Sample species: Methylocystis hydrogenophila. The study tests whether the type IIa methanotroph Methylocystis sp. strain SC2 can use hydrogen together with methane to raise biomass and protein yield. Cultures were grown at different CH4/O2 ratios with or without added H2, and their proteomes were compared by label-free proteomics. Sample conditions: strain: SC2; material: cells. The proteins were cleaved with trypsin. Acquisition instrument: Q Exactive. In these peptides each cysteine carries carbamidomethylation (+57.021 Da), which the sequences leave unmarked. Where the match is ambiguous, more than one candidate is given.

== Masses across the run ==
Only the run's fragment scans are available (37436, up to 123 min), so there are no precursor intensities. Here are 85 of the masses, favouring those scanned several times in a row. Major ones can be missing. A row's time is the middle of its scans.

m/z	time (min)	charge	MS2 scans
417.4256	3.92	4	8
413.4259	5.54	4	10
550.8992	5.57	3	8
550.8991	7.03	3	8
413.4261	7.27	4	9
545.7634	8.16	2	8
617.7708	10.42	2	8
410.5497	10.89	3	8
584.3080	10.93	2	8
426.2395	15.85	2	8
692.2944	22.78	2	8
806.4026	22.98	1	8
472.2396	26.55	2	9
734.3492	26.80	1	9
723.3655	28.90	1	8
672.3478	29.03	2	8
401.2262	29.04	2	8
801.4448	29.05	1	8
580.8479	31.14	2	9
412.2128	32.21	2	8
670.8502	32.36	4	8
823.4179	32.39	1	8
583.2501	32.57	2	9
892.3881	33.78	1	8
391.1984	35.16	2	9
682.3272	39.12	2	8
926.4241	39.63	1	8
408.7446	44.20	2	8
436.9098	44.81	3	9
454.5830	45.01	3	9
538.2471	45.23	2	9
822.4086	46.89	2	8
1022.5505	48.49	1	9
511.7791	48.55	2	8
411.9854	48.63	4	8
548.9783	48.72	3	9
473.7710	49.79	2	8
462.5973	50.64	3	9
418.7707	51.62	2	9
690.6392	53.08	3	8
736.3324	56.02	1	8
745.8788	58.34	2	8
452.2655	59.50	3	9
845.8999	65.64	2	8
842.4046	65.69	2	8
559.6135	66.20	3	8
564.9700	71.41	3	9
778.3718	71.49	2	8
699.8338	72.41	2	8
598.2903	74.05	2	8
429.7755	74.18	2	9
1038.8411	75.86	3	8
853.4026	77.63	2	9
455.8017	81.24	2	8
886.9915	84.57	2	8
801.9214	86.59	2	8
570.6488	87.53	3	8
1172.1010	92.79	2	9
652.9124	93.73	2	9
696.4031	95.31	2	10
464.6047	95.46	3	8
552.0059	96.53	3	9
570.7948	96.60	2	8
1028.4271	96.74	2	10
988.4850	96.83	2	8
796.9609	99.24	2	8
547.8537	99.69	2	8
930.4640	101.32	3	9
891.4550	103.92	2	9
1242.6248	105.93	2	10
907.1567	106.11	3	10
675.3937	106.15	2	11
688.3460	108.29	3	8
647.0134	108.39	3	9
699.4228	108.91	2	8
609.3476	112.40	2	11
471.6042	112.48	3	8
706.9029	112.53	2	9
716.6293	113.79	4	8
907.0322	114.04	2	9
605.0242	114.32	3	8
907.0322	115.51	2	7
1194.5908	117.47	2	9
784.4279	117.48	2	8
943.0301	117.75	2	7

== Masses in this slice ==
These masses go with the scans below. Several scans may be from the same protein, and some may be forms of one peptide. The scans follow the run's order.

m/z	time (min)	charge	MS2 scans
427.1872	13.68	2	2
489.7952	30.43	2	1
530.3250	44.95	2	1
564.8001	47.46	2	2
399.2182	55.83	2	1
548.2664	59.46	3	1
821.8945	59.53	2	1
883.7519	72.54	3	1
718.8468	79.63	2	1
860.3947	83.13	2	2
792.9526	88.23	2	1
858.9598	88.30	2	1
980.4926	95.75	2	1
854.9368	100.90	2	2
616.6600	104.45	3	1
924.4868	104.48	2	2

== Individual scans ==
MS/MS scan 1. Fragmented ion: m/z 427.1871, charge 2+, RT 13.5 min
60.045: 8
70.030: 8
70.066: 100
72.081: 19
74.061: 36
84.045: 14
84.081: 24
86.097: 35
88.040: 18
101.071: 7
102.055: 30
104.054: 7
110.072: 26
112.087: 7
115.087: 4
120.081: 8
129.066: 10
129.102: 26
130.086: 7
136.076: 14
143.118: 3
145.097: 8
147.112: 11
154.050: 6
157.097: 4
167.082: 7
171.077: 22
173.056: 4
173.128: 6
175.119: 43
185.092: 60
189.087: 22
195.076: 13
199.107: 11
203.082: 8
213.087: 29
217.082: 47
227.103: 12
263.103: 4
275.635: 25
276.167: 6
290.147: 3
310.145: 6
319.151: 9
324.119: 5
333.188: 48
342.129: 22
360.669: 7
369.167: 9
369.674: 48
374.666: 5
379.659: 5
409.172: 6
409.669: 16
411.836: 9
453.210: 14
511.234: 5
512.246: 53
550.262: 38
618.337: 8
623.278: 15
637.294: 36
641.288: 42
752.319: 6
Peak annotations:
* 175.119 = y1
* 290.147 = y2
* 453.210 = y3
* 550.262 = y4
* 275.635 = y4++
* 637.294 = y5
* 319.151 = y5++
* 752.319 = y6
* 217.082 = b2
* 310.145 = y5-H2O++
* 74.061 = a1
* 189.087 = a2
* 60.045 = imm. S
* 70.066 = imm. P
* 88.040 = imm. D
* 112.087 = imm. R-NH3
* 136.076 = imm. Y
ID: TN[+0.9840]SPYDR [0.99]
From: Acyl-CoA synthetase (F7D13_15280, A0ABX6ELJ3, Methylocystis rosea)

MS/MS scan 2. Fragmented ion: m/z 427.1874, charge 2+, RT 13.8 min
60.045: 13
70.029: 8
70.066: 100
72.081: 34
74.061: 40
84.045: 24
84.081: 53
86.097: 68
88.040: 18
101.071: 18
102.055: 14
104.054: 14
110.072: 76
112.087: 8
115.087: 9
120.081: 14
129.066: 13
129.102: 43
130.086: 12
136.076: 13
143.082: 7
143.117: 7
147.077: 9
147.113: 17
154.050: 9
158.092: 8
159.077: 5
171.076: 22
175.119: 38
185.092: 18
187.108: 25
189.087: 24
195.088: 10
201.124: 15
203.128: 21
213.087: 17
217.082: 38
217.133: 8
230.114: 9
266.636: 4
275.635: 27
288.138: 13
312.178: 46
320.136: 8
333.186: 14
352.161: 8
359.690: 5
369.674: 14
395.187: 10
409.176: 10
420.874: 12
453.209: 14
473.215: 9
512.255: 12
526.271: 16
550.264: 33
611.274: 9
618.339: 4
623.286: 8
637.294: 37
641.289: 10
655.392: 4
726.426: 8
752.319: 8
The same precursor as scan 1 and at about the same time. The peaks in common include scan 1's b2, y1, y3, y4, y4++, y5 and y6.
Peak annotations:
* 175.119 = y1
* 453.209 = y3
* 550.264 = y4
* 275.635 = y4++
* 637.294 = y5
* 752.319 = y6
* 217.082 = b2
* 158.092 = y1-NH3
* 74.061 = a1
* 189.087 = a2
* 60.045 = imm. S
* 70.066 = imm. P
* 88.040 = imm. D
* 112.087 = imm. R-NH3
* 136.076 = imm. Y
ID: TN[+0.9840]SPYDR [0.99]
From: Acyl-CoA synthetase (F7D13_15280, A0ABX6ELJ3, Methylocystis rosea)

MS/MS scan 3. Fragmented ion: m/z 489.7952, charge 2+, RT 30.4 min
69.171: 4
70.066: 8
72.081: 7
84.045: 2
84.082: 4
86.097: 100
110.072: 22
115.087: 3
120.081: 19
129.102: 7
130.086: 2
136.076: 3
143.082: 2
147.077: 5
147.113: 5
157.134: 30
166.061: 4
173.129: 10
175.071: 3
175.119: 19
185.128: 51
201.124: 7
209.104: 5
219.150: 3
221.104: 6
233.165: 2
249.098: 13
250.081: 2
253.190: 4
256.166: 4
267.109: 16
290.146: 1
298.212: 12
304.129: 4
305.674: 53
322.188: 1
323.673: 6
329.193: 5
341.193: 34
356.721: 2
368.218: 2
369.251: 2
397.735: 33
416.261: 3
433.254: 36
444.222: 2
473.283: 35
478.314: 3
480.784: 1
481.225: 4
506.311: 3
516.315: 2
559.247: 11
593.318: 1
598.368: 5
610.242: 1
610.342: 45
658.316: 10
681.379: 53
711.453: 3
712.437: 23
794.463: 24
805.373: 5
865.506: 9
Peak annotations:
* 175.119 = y1
* 416.261 = y3
* 473.283 = y4
* 610.342 = y5
* 305.674 = y5++
* 681.379 = y6
* 341.193 = y6++
* 794.463 = y7
* 397.735 = y7++
* 865.506 = y8
* 433.254 = y8++
* 185.128 = b2
* 298.212 = b3
* 369.251 = b4
* 506.311 = b5
* 593.318 = y5-NH3
* 157.134 = a2
* 478.314 = a5
* 209.104 = int AH
* 256.166 = int AIA
* 322.188 = int IAH
* 84.045 = imm. Q-NH3
* 86.097 = imm. L/I
* 110.072 = imm. H
ID: IAIAHGQLR [0.99]
From: Acyl-CoA synthetase (F7D13_15280, A0ABX6ELJ3, Methylocystis rosea)

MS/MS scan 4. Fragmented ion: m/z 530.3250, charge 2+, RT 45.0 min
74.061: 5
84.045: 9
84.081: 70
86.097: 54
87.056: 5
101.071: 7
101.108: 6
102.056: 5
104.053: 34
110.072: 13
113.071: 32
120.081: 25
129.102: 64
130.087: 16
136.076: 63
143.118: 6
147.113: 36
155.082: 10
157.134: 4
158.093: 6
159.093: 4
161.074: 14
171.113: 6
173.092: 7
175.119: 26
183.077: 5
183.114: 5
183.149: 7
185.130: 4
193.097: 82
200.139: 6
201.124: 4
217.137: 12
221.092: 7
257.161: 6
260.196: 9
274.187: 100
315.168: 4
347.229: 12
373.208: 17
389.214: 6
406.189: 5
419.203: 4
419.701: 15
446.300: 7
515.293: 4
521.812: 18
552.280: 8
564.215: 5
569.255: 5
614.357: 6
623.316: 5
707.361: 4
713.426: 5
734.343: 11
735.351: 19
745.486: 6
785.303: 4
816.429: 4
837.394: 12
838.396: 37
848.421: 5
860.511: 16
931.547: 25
Peak annotations: no ion series assigned
ID: none found

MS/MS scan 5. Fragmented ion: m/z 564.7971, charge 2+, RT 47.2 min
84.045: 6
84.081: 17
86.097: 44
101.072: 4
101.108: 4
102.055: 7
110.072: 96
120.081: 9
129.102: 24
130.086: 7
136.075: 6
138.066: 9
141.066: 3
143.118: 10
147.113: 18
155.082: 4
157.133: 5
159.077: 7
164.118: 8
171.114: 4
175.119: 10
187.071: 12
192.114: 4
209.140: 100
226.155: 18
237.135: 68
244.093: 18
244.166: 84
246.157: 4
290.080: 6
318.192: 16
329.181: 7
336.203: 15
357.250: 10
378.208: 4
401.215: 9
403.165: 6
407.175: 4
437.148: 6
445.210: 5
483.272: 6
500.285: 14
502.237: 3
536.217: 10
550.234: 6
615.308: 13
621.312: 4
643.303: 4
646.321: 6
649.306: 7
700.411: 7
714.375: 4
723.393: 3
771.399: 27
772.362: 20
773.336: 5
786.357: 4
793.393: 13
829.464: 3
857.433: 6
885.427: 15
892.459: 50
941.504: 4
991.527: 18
Peak annotations:
* 147.113 = y1
* 244.166 = y2
* 357.250 = y3
* 646.321 = y5
* 793.393 = y6
* 892.459 = y7
* 991.527 = y8
* 237.135 = b2
* 336.203 = b3
* 483.272 = b4
* 643.303 = b5
* 885.427 = b7
* 129.102 = y1-H2O
* 130.086 = y1-NH3
* 226.155 = y2-H2O
* 318.192 = b3-H2O
* 209.140 = a2
* 615.308 = a5
* 857.433 = a7
* 290.080 = int CE
* 403.165 = int CEL
* 407.175 = int VFC
* 437.148 = int FCE
* 536.217 = int VFCE
* 550.234 = int FCEL
* 84.045 = imm. E-H2O
* 84.081 = imm. K-NH3
* 86.097 = imm. L/I
* 101.108 = imm. K
* 102.055 = imm. E
* 110.072 = imm. H
* 120.081 = imm. F
ID: HVVFCELPK [0.99]
From: Acyl-CoA synthetase (F7D13_15280, A0ABX6ELJ3, Methylocystis rosea)

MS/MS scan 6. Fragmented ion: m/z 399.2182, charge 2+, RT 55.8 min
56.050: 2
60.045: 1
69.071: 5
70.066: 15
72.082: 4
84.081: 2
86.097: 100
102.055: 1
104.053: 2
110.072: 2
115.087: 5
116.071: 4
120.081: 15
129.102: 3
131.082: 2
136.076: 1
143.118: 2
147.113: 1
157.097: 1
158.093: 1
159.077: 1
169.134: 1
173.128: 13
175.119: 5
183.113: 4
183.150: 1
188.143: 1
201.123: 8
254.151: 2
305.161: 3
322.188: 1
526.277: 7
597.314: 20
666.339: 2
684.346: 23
Peak annotations:
* 175.119 = y1
* 322.188 = y2
* 526.277 = y4
* 597.314 = y5
* 684.346 = y6
* 201.123 = b2
* 158.093 = y1-NH3
* 305.161 = y2-NH3
* 666.339 = y6-H2O
* 183.113 = b2-H2O
* 254.151 = b3-H2O
* 173.128 = a2
* 131.082 = int SA-CO
* 159.077 = int SA
* 60.045 = imm. S
* 86.097 = imm. L/I
* 120.081 = imm. F
ID: ISAGFFR [0.99]
From: VWA domain-containing protein (F7D13_08070, A0ABX6EHZ1, Methylocystis rosea)

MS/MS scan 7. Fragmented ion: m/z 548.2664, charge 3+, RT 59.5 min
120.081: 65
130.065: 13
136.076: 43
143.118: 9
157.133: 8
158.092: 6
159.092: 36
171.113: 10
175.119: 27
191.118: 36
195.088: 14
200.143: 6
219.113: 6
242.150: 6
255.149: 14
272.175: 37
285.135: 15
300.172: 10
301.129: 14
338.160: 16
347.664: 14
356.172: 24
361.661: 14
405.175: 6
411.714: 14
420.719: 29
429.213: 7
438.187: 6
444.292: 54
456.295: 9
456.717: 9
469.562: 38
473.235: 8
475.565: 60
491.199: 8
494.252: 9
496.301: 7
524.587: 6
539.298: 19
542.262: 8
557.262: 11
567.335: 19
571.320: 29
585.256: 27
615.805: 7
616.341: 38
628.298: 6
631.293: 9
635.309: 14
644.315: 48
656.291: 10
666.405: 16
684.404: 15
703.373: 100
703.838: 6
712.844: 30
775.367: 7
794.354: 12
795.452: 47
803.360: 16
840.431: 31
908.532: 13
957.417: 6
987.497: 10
Peak annotations:
* 175.119 = y1
* 444.292 = y4
* 616.341 = y6
* 703.373 = y7
* 840.431 = y8
* 420.719 = y8++
* 987.497 = y9
* 494.252 = y9++
* 615.805 = y11++
* 644.315 = y12++
* 712.844 = y13++
* 475.565 = y13+++
* 524.587 = y14+++
* 219.113 = b2
* 356.172 = b3
* 656.291 = b6
* 803.360 = b7
* 158.092 = y1-NH3
* 411.714 = y8-H2O++
* 635.309 = y12-H2O++
* 703.838 = y13-H2O++
* 338.160 = b3-H2O
* 191.118 = a2
* 628.298 = a6
* 775.367 = a7
* 542.262 = p-H2O+++
* 143.118 = int LG-CO
* 171.113 = int LG
* 195.088 = int HG
* 285.135 = int FH
* 301.129 = int GGW
* 438.187 = int HGGW
* 120.081 = imm. F
* 159.092 = imm. W
ID: AFHGGWFHSGDLGVR [0.99]
From: Acyl-CoA synthetase (F7D13_15280, A0ABX6ELJ3, Methylocystis rosea)

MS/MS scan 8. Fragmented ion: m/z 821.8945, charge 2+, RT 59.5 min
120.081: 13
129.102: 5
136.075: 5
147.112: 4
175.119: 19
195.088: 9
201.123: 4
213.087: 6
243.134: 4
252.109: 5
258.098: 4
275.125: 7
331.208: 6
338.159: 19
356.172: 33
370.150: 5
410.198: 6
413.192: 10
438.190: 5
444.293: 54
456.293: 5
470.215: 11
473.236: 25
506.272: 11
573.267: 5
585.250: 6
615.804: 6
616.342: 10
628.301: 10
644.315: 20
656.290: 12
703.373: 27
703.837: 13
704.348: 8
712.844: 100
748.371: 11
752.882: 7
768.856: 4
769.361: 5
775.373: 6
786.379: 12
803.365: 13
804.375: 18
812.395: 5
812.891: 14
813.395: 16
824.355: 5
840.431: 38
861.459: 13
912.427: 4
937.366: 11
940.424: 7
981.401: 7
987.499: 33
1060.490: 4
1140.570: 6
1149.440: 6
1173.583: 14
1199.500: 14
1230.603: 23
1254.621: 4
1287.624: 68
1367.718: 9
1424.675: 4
The same neutral mass as scan 7, at another charge and at about the same time. Recurring here: scan 7's y4, y6, y7, y8, y9, y11++, y12++ and y13++.
Peak annotations:
* 175.119 = y1
* 331.208 = y3
* 444.293 = y4
* 616.342 = y6
* 703.373 = y7
* 840.431 = y8
* 987.499 = y9
* 1173.583 = y10
* 1230.603 = y11
* 615.804 = y11++
* 1287.624 = y12
* 644.315 = y12++
* 1424.675 = y13
* 712.844 = y13++
* 786.379 = y14++
* 356.172 = b3
* 413.192 = b4
* 470.215 = b5
* 656.290 = b6
* 803.365 = b7
* 940.424 = b8
* 1199.500 = b11
* 703.837 = y13-H2O++
* 338.159 = b3-H2O
* 628.301 = a6
* 775.373 = a7
* 912.427 = a8
* 812.891 = p-H2O++
* 195.088 = int HG
* 252.109 = int HGG
* 438.190 = int HGGW
* 120.081 = imm. F
* 813.395 = p-H2O++ isotope
ID: AFHGGWFHSGDLGVR [0.99]
From: Acyl-CoA synthetase (F7D13_15280, A0ABX6ELJ3, Methylocystis rosea)

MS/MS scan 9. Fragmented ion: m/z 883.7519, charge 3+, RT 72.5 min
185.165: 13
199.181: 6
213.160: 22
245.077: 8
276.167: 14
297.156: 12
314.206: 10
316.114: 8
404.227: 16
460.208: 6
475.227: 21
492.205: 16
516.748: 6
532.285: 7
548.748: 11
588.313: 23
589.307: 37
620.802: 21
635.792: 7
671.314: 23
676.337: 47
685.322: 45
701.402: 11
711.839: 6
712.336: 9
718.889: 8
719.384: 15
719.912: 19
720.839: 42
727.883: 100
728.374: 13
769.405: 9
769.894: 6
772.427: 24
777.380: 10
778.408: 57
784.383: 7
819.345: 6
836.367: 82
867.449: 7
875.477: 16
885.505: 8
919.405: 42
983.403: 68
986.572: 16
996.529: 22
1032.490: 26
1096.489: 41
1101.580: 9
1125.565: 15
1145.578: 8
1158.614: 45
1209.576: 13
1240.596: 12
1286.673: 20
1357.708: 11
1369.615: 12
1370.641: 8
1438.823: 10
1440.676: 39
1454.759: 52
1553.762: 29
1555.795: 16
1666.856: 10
Peak annotations: no ion series assigned
ID: no peptide assigned

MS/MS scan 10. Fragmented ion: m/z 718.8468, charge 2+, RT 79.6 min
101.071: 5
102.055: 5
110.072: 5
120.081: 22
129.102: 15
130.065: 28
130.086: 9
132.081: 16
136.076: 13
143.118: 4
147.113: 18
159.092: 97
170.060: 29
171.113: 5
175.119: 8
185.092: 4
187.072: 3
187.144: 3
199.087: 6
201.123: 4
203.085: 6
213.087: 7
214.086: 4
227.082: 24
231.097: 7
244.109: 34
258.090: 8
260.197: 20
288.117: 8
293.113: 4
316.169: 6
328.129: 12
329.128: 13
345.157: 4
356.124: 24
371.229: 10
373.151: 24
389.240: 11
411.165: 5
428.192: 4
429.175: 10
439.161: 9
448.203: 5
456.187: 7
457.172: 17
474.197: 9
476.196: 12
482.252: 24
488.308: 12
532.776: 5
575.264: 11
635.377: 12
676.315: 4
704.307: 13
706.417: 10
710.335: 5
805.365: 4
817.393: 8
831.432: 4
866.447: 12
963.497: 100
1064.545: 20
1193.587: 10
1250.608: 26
Peak annotations:
* 147.113 = y1
* 260.197 = y2
* 389.240 = y3
* 488.308 = y4
* 635.377 = y5
* 706.417 = y6
* 866.447 = y7
* 963.497 = y8
* 482.252 = y8++
* 1064.545 = y9
* 532.776 = y9++
* 1193.587 = y10
* 1250.608 = y11
* 244.109 = b2
* 373.151 = b3
* 474.197 = b4
* 129.102 = y1-H2O
* 130.086 = y1-NH3
* 371.229 = y3-H2O
* 456.187 = b4-H2O
* 345.157 = a3
* 710.335 = p-NH3++
* 187.072 = int GE
* 213.087 = int ET-H2O
* 231.097 = int ET
* 258.090 = int PC
* 288.117 = int GET
* 329.128 = int PCA
* 476.196 = int PCAF
* 575.264 = int PCAFV
* 704.307 = int PCAFVE
* 102.055 = imm. E
* 120.081 = imm. F
* 159.092 = imm. W
ID: WGETPCAFVELK [0.99]
From: Acyl-CoA synthetase (F7D13_15280, A0ABX6ELJ3, Methylocystis rosea)

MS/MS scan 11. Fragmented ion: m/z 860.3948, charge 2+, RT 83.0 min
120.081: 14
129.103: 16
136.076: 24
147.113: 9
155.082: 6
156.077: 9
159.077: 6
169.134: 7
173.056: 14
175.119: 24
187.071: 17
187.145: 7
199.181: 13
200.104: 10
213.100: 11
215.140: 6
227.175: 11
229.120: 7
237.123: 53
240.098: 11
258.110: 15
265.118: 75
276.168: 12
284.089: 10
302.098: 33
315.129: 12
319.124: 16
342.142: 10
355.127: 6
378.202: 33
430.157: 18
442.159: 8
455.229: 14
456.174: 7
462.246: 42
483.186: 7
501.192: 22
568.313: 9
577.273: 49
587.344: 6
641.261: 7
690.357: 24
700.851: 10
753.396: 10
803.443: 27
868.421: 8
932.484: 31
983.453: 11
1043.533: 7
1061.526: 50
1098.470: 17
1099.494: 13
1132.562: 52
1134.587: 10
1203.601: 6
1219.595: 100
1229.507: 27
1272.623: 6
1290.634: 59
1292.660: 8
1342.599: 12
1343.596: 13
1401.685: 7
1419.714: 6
Peak annotations:
* 175.119 = y1
* 276.168 = y2
* 462.246 = y3
* 577.273 = y4
* 690.357 = y5
* 803.443 = y6
* 932.484 = y7
* 1061.526 = y8
* 1132.562 = y9
* 1219.595 = y10
* 1290.634 = y11
* 173.056 = b2
* 302.098 = b3
* 430.157 = b4
* 501.192 = b5
* 1272.623 = y11-H2O
* 700.851 = y12-H2O++
* 284.089 = b3-H2O
* 483.186 = b5-H2O
* 159.077 = int AS
* 187.071 = int GE
* 199.181 = int LI-CO
* 200.104 = int QA
* 227.175 = int LI
* 229.120 = int ID
* 240.098 = int EQ-H2O
* 258.110 = int EQ
* 315.129 = int GEQ
ID: DGEQASAQ[+0.9840]ELIDWTR [0.99]
From: Acyl-CoA synthetase (F7D13_15280, A0ABX6ELJ3, Methylocystis rosea)

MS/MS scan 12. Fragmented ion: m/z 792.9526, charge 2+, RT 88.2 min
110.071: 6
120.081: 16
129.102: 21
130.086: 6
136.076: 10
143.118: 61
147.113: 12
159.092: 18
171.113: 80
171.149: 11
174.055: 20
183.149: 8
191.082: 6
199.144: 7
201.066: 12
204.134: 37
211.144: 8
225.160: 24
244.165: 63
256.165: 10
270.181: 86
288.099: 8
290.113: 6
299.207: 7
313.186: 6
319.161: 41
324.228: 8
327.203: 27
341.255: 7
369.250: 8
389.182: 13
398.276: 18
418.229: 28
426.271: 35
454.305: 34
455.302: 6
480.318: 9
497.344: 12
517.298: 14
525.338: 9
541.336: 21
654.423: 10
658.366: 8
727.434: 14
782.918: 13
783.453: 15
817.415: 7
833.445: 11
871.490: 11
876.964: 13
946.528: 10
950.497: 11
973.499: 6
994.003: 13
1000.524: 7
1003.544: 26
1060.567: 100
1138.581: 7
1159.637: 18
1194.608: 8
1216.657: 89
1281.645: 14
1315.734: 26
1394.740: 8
Peak annotations:
* 147.113 = y1
* 244.165 = y2
* 454.305 = y4
* 541.336 = y5
* 654.423 = y6
* 783.453 = y7
* 946.528 = y8
* 1003.544 = y9
* 1060.567 = y10
* 1159.637 = y11
* 1216.657 = y12
* 1315.734 = y13
* 658.366 = y13++
* 171.113 = b2
* 270.181 = b3
* 369.250 = b4
* 426.271 = b5
* 525.338 = b6
* 129.102 = y1-H2O
* 130.086 = y1-NH3
* 143.118 = a2
* 341.255 = a4
* 398.276 = a5
* 497.344 = a6
* 171.149 = int VV-CO
* 183.149 = int PI-CO
* 199.144 = int VV
* 211.144 = int PI
* 256.165 = int VVG
* 313.186 = int VGVG
* 136.076 = imm. Y
ID: GLVVGVGGYELSPIPK [0.99]
From: VWA domain-containing protein (F7D13_08070, A0ABX6EHZ1, Methylocystis rosea)

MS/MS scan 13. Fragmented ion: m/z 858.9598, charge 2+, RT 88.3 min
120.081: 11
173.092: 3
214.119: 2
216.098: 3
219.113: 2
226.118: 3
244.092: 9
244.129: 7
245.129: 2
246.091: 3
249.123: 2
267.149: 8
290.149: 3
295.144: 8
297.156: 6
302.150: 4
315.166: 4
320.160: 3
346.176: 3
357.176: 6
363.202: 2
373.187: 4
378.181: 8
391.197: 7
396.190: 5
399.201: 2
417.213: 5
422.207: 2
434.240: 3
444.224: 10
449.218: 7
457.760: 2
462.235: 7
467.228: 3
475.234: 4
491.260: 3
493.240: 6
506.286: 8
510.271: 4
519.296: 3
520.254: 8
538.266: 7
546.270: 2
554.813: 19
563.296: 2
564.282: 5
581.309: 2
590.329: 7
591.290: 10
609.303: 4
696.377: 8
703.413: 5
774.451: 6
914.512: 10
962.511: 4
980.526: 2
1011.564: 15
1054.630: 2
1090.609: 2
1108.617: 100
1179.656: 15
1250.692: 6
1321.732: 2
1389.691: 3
Peak annotations:
* 519.296 = y5
* 914.512 = y9
* 457.760 = y9++
* 1011.564 = y10
* 506.286 = y10++
* 1108.617 = y11
* 554.813 = y11++
* 1179.656 = y12
* 590.329 = y12++
* 1250.692 = y13
* 1321.732 = y14
* 295.144 = b2
* 396.190 = b3
* 467.228 = b4
* 538.266 = b5
* 609.303 = b6
* 378.181 = b3-H2O
* 449.218 = b4-H2O
* 520.254 = b5-H2O
* 591.290 = b6-H2O
* 267.149 = a2
* 510.271 = a5
* 581.309 = a6
* 173.092 = int TA
* 214.119 = int AAA
* 226.118 = int PQ
* 244.129 = int TAA
* 249.123 = int FT
* 297.156 = int PQA
* 302.150 = int FTA-H2O
* 315.166 = int TAAA
* 320.160 = int FTA
* 363.202 = int APPP
* 391.197 = int FTAA
* 491.260 = int PPPQA
* 120.081 = imm. F
ID: FFTAAAPPPQAVLAGMK [0.99]
From: Acyl-CoA synthetase (F7D13_15280, A0ABX6ELJ3, Methylocystis rosea)

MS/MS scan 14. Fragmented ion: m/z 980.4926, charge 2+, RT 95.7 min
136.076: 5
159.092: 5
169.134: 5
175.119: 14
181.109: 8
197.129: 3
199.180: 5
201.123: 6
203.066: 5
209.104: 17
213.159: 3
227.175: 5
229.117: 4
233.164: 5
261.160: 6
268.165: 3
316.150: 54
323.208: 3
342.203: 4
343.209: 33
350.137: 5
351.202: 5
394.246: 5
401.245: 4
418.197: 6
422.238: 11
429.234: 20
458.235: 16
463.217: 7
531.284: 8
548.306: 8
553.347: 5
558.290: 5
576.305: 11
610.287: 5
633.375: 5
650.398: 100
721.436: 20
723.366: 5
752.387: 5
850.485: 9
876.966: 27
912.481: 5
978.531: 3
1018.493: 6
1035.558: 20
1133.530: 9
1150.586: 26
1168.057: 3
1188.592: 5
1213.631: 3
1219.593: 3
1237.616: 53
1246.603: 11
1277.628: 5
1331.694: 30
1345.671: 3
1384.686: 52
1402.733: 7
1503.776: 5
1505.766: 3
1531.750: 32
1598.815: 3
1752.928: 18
Peak annotations:
* 175.119 = y1
* 343.209 = y3
* 553.347 = y5
* 650.398 = y6
* 721.436 = y7
* 850.485 = y8
* 978.531 = y9
* 1035.558 = y10
* 1150.586 = y11
* 1237.616 = y12
* 1384.686 = y13
* 1531.750 = y14
* 203.066 = b2
* 316.150 = b3
* 429.234 = b4
* 576.305 = b5
* 723.366 = b6
* 633.375 = y6-NH3
* 558.290 = b5-H2O
* 548.306 = a5
* 199.180 = int LL-CO
* 201.123 = int DL-CO
* 227.175 = int LL
* 229.117 = int DL
* 233.164 = int LF-CO
* 261.160 = int LF
* 342.203 = int DLL
* 350.137 = int FSD
ID: SDLLFFSDGQEAPPLPAR [0.99]
From: VWA domain-containing protein (F7D13_08070, A0ABX6EHZ1, Methylocystis rosea)

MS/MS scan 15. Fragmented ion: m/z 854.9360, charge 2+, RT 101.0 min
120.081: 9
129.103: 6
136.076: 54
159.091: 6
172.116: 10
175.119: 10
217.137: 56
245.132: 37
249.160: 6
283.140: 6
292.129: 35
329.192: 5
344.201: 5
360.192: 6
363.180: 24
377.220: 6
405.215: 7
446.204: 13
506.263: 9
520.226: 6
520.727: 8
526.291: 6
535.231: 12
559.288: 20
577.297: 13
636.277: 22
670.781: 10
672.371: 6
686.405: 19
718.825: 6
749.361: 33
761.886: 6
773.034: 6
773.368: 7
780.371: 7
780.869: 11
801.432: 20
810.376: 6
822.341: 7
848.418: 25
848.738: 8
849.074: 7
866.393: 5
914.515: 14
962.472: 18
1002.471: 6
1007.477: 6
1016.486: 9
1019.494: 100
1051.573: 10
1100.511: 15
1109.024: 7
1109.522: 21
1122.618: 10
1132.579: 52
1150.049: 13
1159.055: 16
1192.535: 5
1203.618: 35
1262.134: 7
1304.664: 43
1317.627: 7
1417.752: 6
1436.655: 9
Peak annotations:
* 175.119 = y1
* 363.180 = y3
* 535.231 = y5
* 636.277 = y6
* 749.361 = y7
* 962.472 = y9
* 1019.494 = y10
* 1132.579 = y11
* 1203.618 = y12
* 1304.664 = y13
* 1417.752 = y14
* 292.129 = b3
* 405.215 = b4
* 506.263 = b5
* 577.297 = b6
* 1002.471 = y10-NH3
* 559.288 = b6-H2O
* 672.371 = b7-H2O
* 377.220 = a4
* 136.076 = imm. Y
ID: GAYLTALGNVLTGDMGR [0.99]
From: Acyl-CoA synthetase (F7D13_15280, A0ABX6ELJ3, Methylocystis rosea)

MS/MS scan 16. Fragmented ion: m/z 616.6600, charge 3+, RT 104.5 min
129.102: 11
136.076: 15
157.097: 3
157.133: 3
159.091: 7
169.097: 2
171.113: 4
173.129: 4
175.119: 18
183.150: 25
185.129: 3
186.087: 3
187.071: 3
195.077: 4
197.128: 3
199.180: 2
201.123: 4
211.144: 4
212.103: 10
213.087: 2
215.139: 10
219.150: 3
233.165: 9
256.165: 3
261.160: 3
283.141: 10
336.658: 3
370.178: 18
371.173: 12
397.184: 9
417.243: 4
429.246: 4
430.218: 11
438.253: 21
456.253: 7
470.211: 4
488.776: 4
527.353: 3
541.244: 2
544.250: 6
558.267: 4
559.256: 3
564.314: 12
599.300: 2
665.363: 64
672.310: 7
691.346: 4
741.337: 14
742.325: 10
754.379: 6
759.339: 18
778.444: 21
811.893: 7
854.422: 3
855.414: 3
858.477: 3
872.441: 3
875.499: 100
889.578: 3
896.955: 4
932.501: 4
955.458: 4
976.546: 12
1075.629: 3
Peak annotations:
* 175.119 = y1
* 417.243 = y3
* 564.314 = y4
* 665.363 = y5
* 778.444 = y6
* 875.499 = y7
* 438.253 = y7++
* 976.546 = y8
* 488.776 = y8++
* 759.339 = b7
* 858.477 = y7-NH3
* 429.246 = y7-H2O++
* 741.337 = b7-H2O
* 742.325 = b7-NH3
* 854.422 = b8-H2O
* 955.458 = b9-H2O
* 183.150 = int PL-CO
* 186.087 = int AN
* 197.128 = int LT-H2O
* 211.144 = int PL
* 215.139 = int LT
* 233.165 = int FL-CO
* 261.160 = int FL
ID: NSANFQPLTPITFLER [0.98]
From: a variant or close relative of Acyl-CoA synthetase (F7D13_15280, A0ABX6ELJ3, Methylocystis rosea)

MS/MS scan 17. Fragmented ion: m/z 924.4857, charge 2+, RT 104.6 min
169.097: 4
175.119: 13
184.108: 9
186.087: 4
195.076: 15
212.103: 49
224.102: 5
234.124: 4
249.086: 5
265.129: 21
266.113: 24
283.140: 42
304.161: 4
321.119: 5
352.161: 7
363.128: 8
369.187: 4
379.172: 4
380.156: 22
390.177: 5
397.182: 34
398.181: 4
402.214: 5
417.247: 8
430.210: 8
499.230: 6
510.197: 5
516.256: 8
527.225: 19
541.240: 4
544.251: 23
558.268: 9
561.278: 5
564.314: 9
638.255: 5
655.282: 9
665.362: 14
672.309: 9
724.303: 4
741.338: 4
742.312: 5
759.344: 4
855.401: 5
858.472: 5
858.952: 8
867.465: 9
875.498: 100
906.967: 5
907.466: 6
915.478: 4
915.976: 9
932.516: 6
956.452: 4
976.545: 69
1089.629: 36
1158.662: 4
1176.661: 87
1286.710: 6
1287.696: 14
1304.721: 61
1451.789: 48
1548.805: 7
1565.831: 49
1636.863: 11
Same neutral mass as scan 16, at another charge and at about the same time. The peaks in common include scan 16's b7, y1, y3, y4, y5, y7 and y8.
Peak annotations:
* 175.119 = y1
* 304.161 = y2
* 417.247 = y3
* 564.314 = y4
* 665.362 = y5
* 875.498 = y7
* 976.545 = y8
* 1089.629 = y9
* 867.465 = y15++
* 759.344 = b7
* 858.472 = y7-NH3
* 858.952 = y15-NH3++
* 741.338 = b7-H2O
* 742.312 = b7-NH3
* 855.401 = b8-NH3
* 956.452 = b9-NH3
* 915.478 = p-H2O++
* 915.976 = p-NH3++
* 390.177 = int NFQ
ID: NSANFQPLTPITFLER [0.90]; else NSANFPQLTPITFLER [0.05]
Two adjacent residues could be the other way round.
From: a variant or close relative of Acyl-CoA synthetase (F7D13_15280, A0ABX6ELJ3, Methylocystis rosea)

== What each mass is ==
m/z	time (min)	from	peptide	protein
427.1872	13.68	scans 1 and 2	TN[+0.9840]SPYDR	Acyl-CoA synthetase (A0ABX6ELJ3)
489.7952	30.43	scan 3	IAIAHGQLR	Acyl-CoA synthetase (A0ABX6ELJ3)
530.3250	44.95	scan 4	unlabelled	-
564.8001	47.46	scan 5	HVVFCELPK	Acyl-CoA synthetase (A0ABX6ELJ3)
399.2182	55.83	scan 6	ISAGFFR	VWA domain-containing protein (A0ABX6EHZ1)
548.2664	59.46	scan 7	AFHGGWFHSGDLGVR	Acyl-CoA synthetase (A0ABX6ELJ3)
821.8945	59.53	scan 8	AFHGGWFHSGDLGVR	Acyl-CoA synthetase (A0ABX6ELJ3)
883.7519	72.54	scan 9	unlabelled	-
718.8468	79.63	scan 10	WGETPCAFVELK	Acyl-CoA synthetase (A0ABX6ELJ3)
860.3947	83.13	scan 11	DGEQASAQ[+0.9840]ELIDWTR	Acyl-CoA synthetase (A0ABX6ELJ3)
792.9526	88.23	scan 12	GLVVGVGGYELSPIPK	VWA domain-containing protein (A0ABX6EHZ1)
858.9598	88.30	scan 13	FFTAAAPPPQAVLAGMK	Acyl-CoA synthetase (A0ABX6ELJ3)
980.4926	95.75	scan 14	SDLLFFSDGQEAPPLPAR	VWA domain-containing protein (A0ABX6EHZ1)
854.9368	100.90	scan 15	GAYLTALGNVLTGDMGR	Acyl-CoA synthetase (A0ABX6ELJ3)
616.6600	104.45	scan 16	NSANFQPLTPITFLER	a variant or close relative of Acyl-CoA synthetase (A0ABX6ELJ3)
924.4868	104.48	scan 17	NSANFQPLTPITFLER	a variant or close relative of Acyl-CoA synthetase (A0ABX6ELJ3)

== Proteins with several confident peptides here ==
- Scans 1, 2, 3, 5, 7, 8, 10, 11, 13, 15, 16 and 17: 9 peptides of Acyl-CoA synthetase (F7D13_15280, A0ABX6ELJ3, Methylocystis rosea) or of its close relatives.
- Scans 6, 12 and 14: 3 peptides of VWA domain-containing protein (F7D13_08070, A0ABX6EHZ1, Methylocystis rosea). These scans cover residues 128-134, 144-161 and 175-190 of its 334 residues.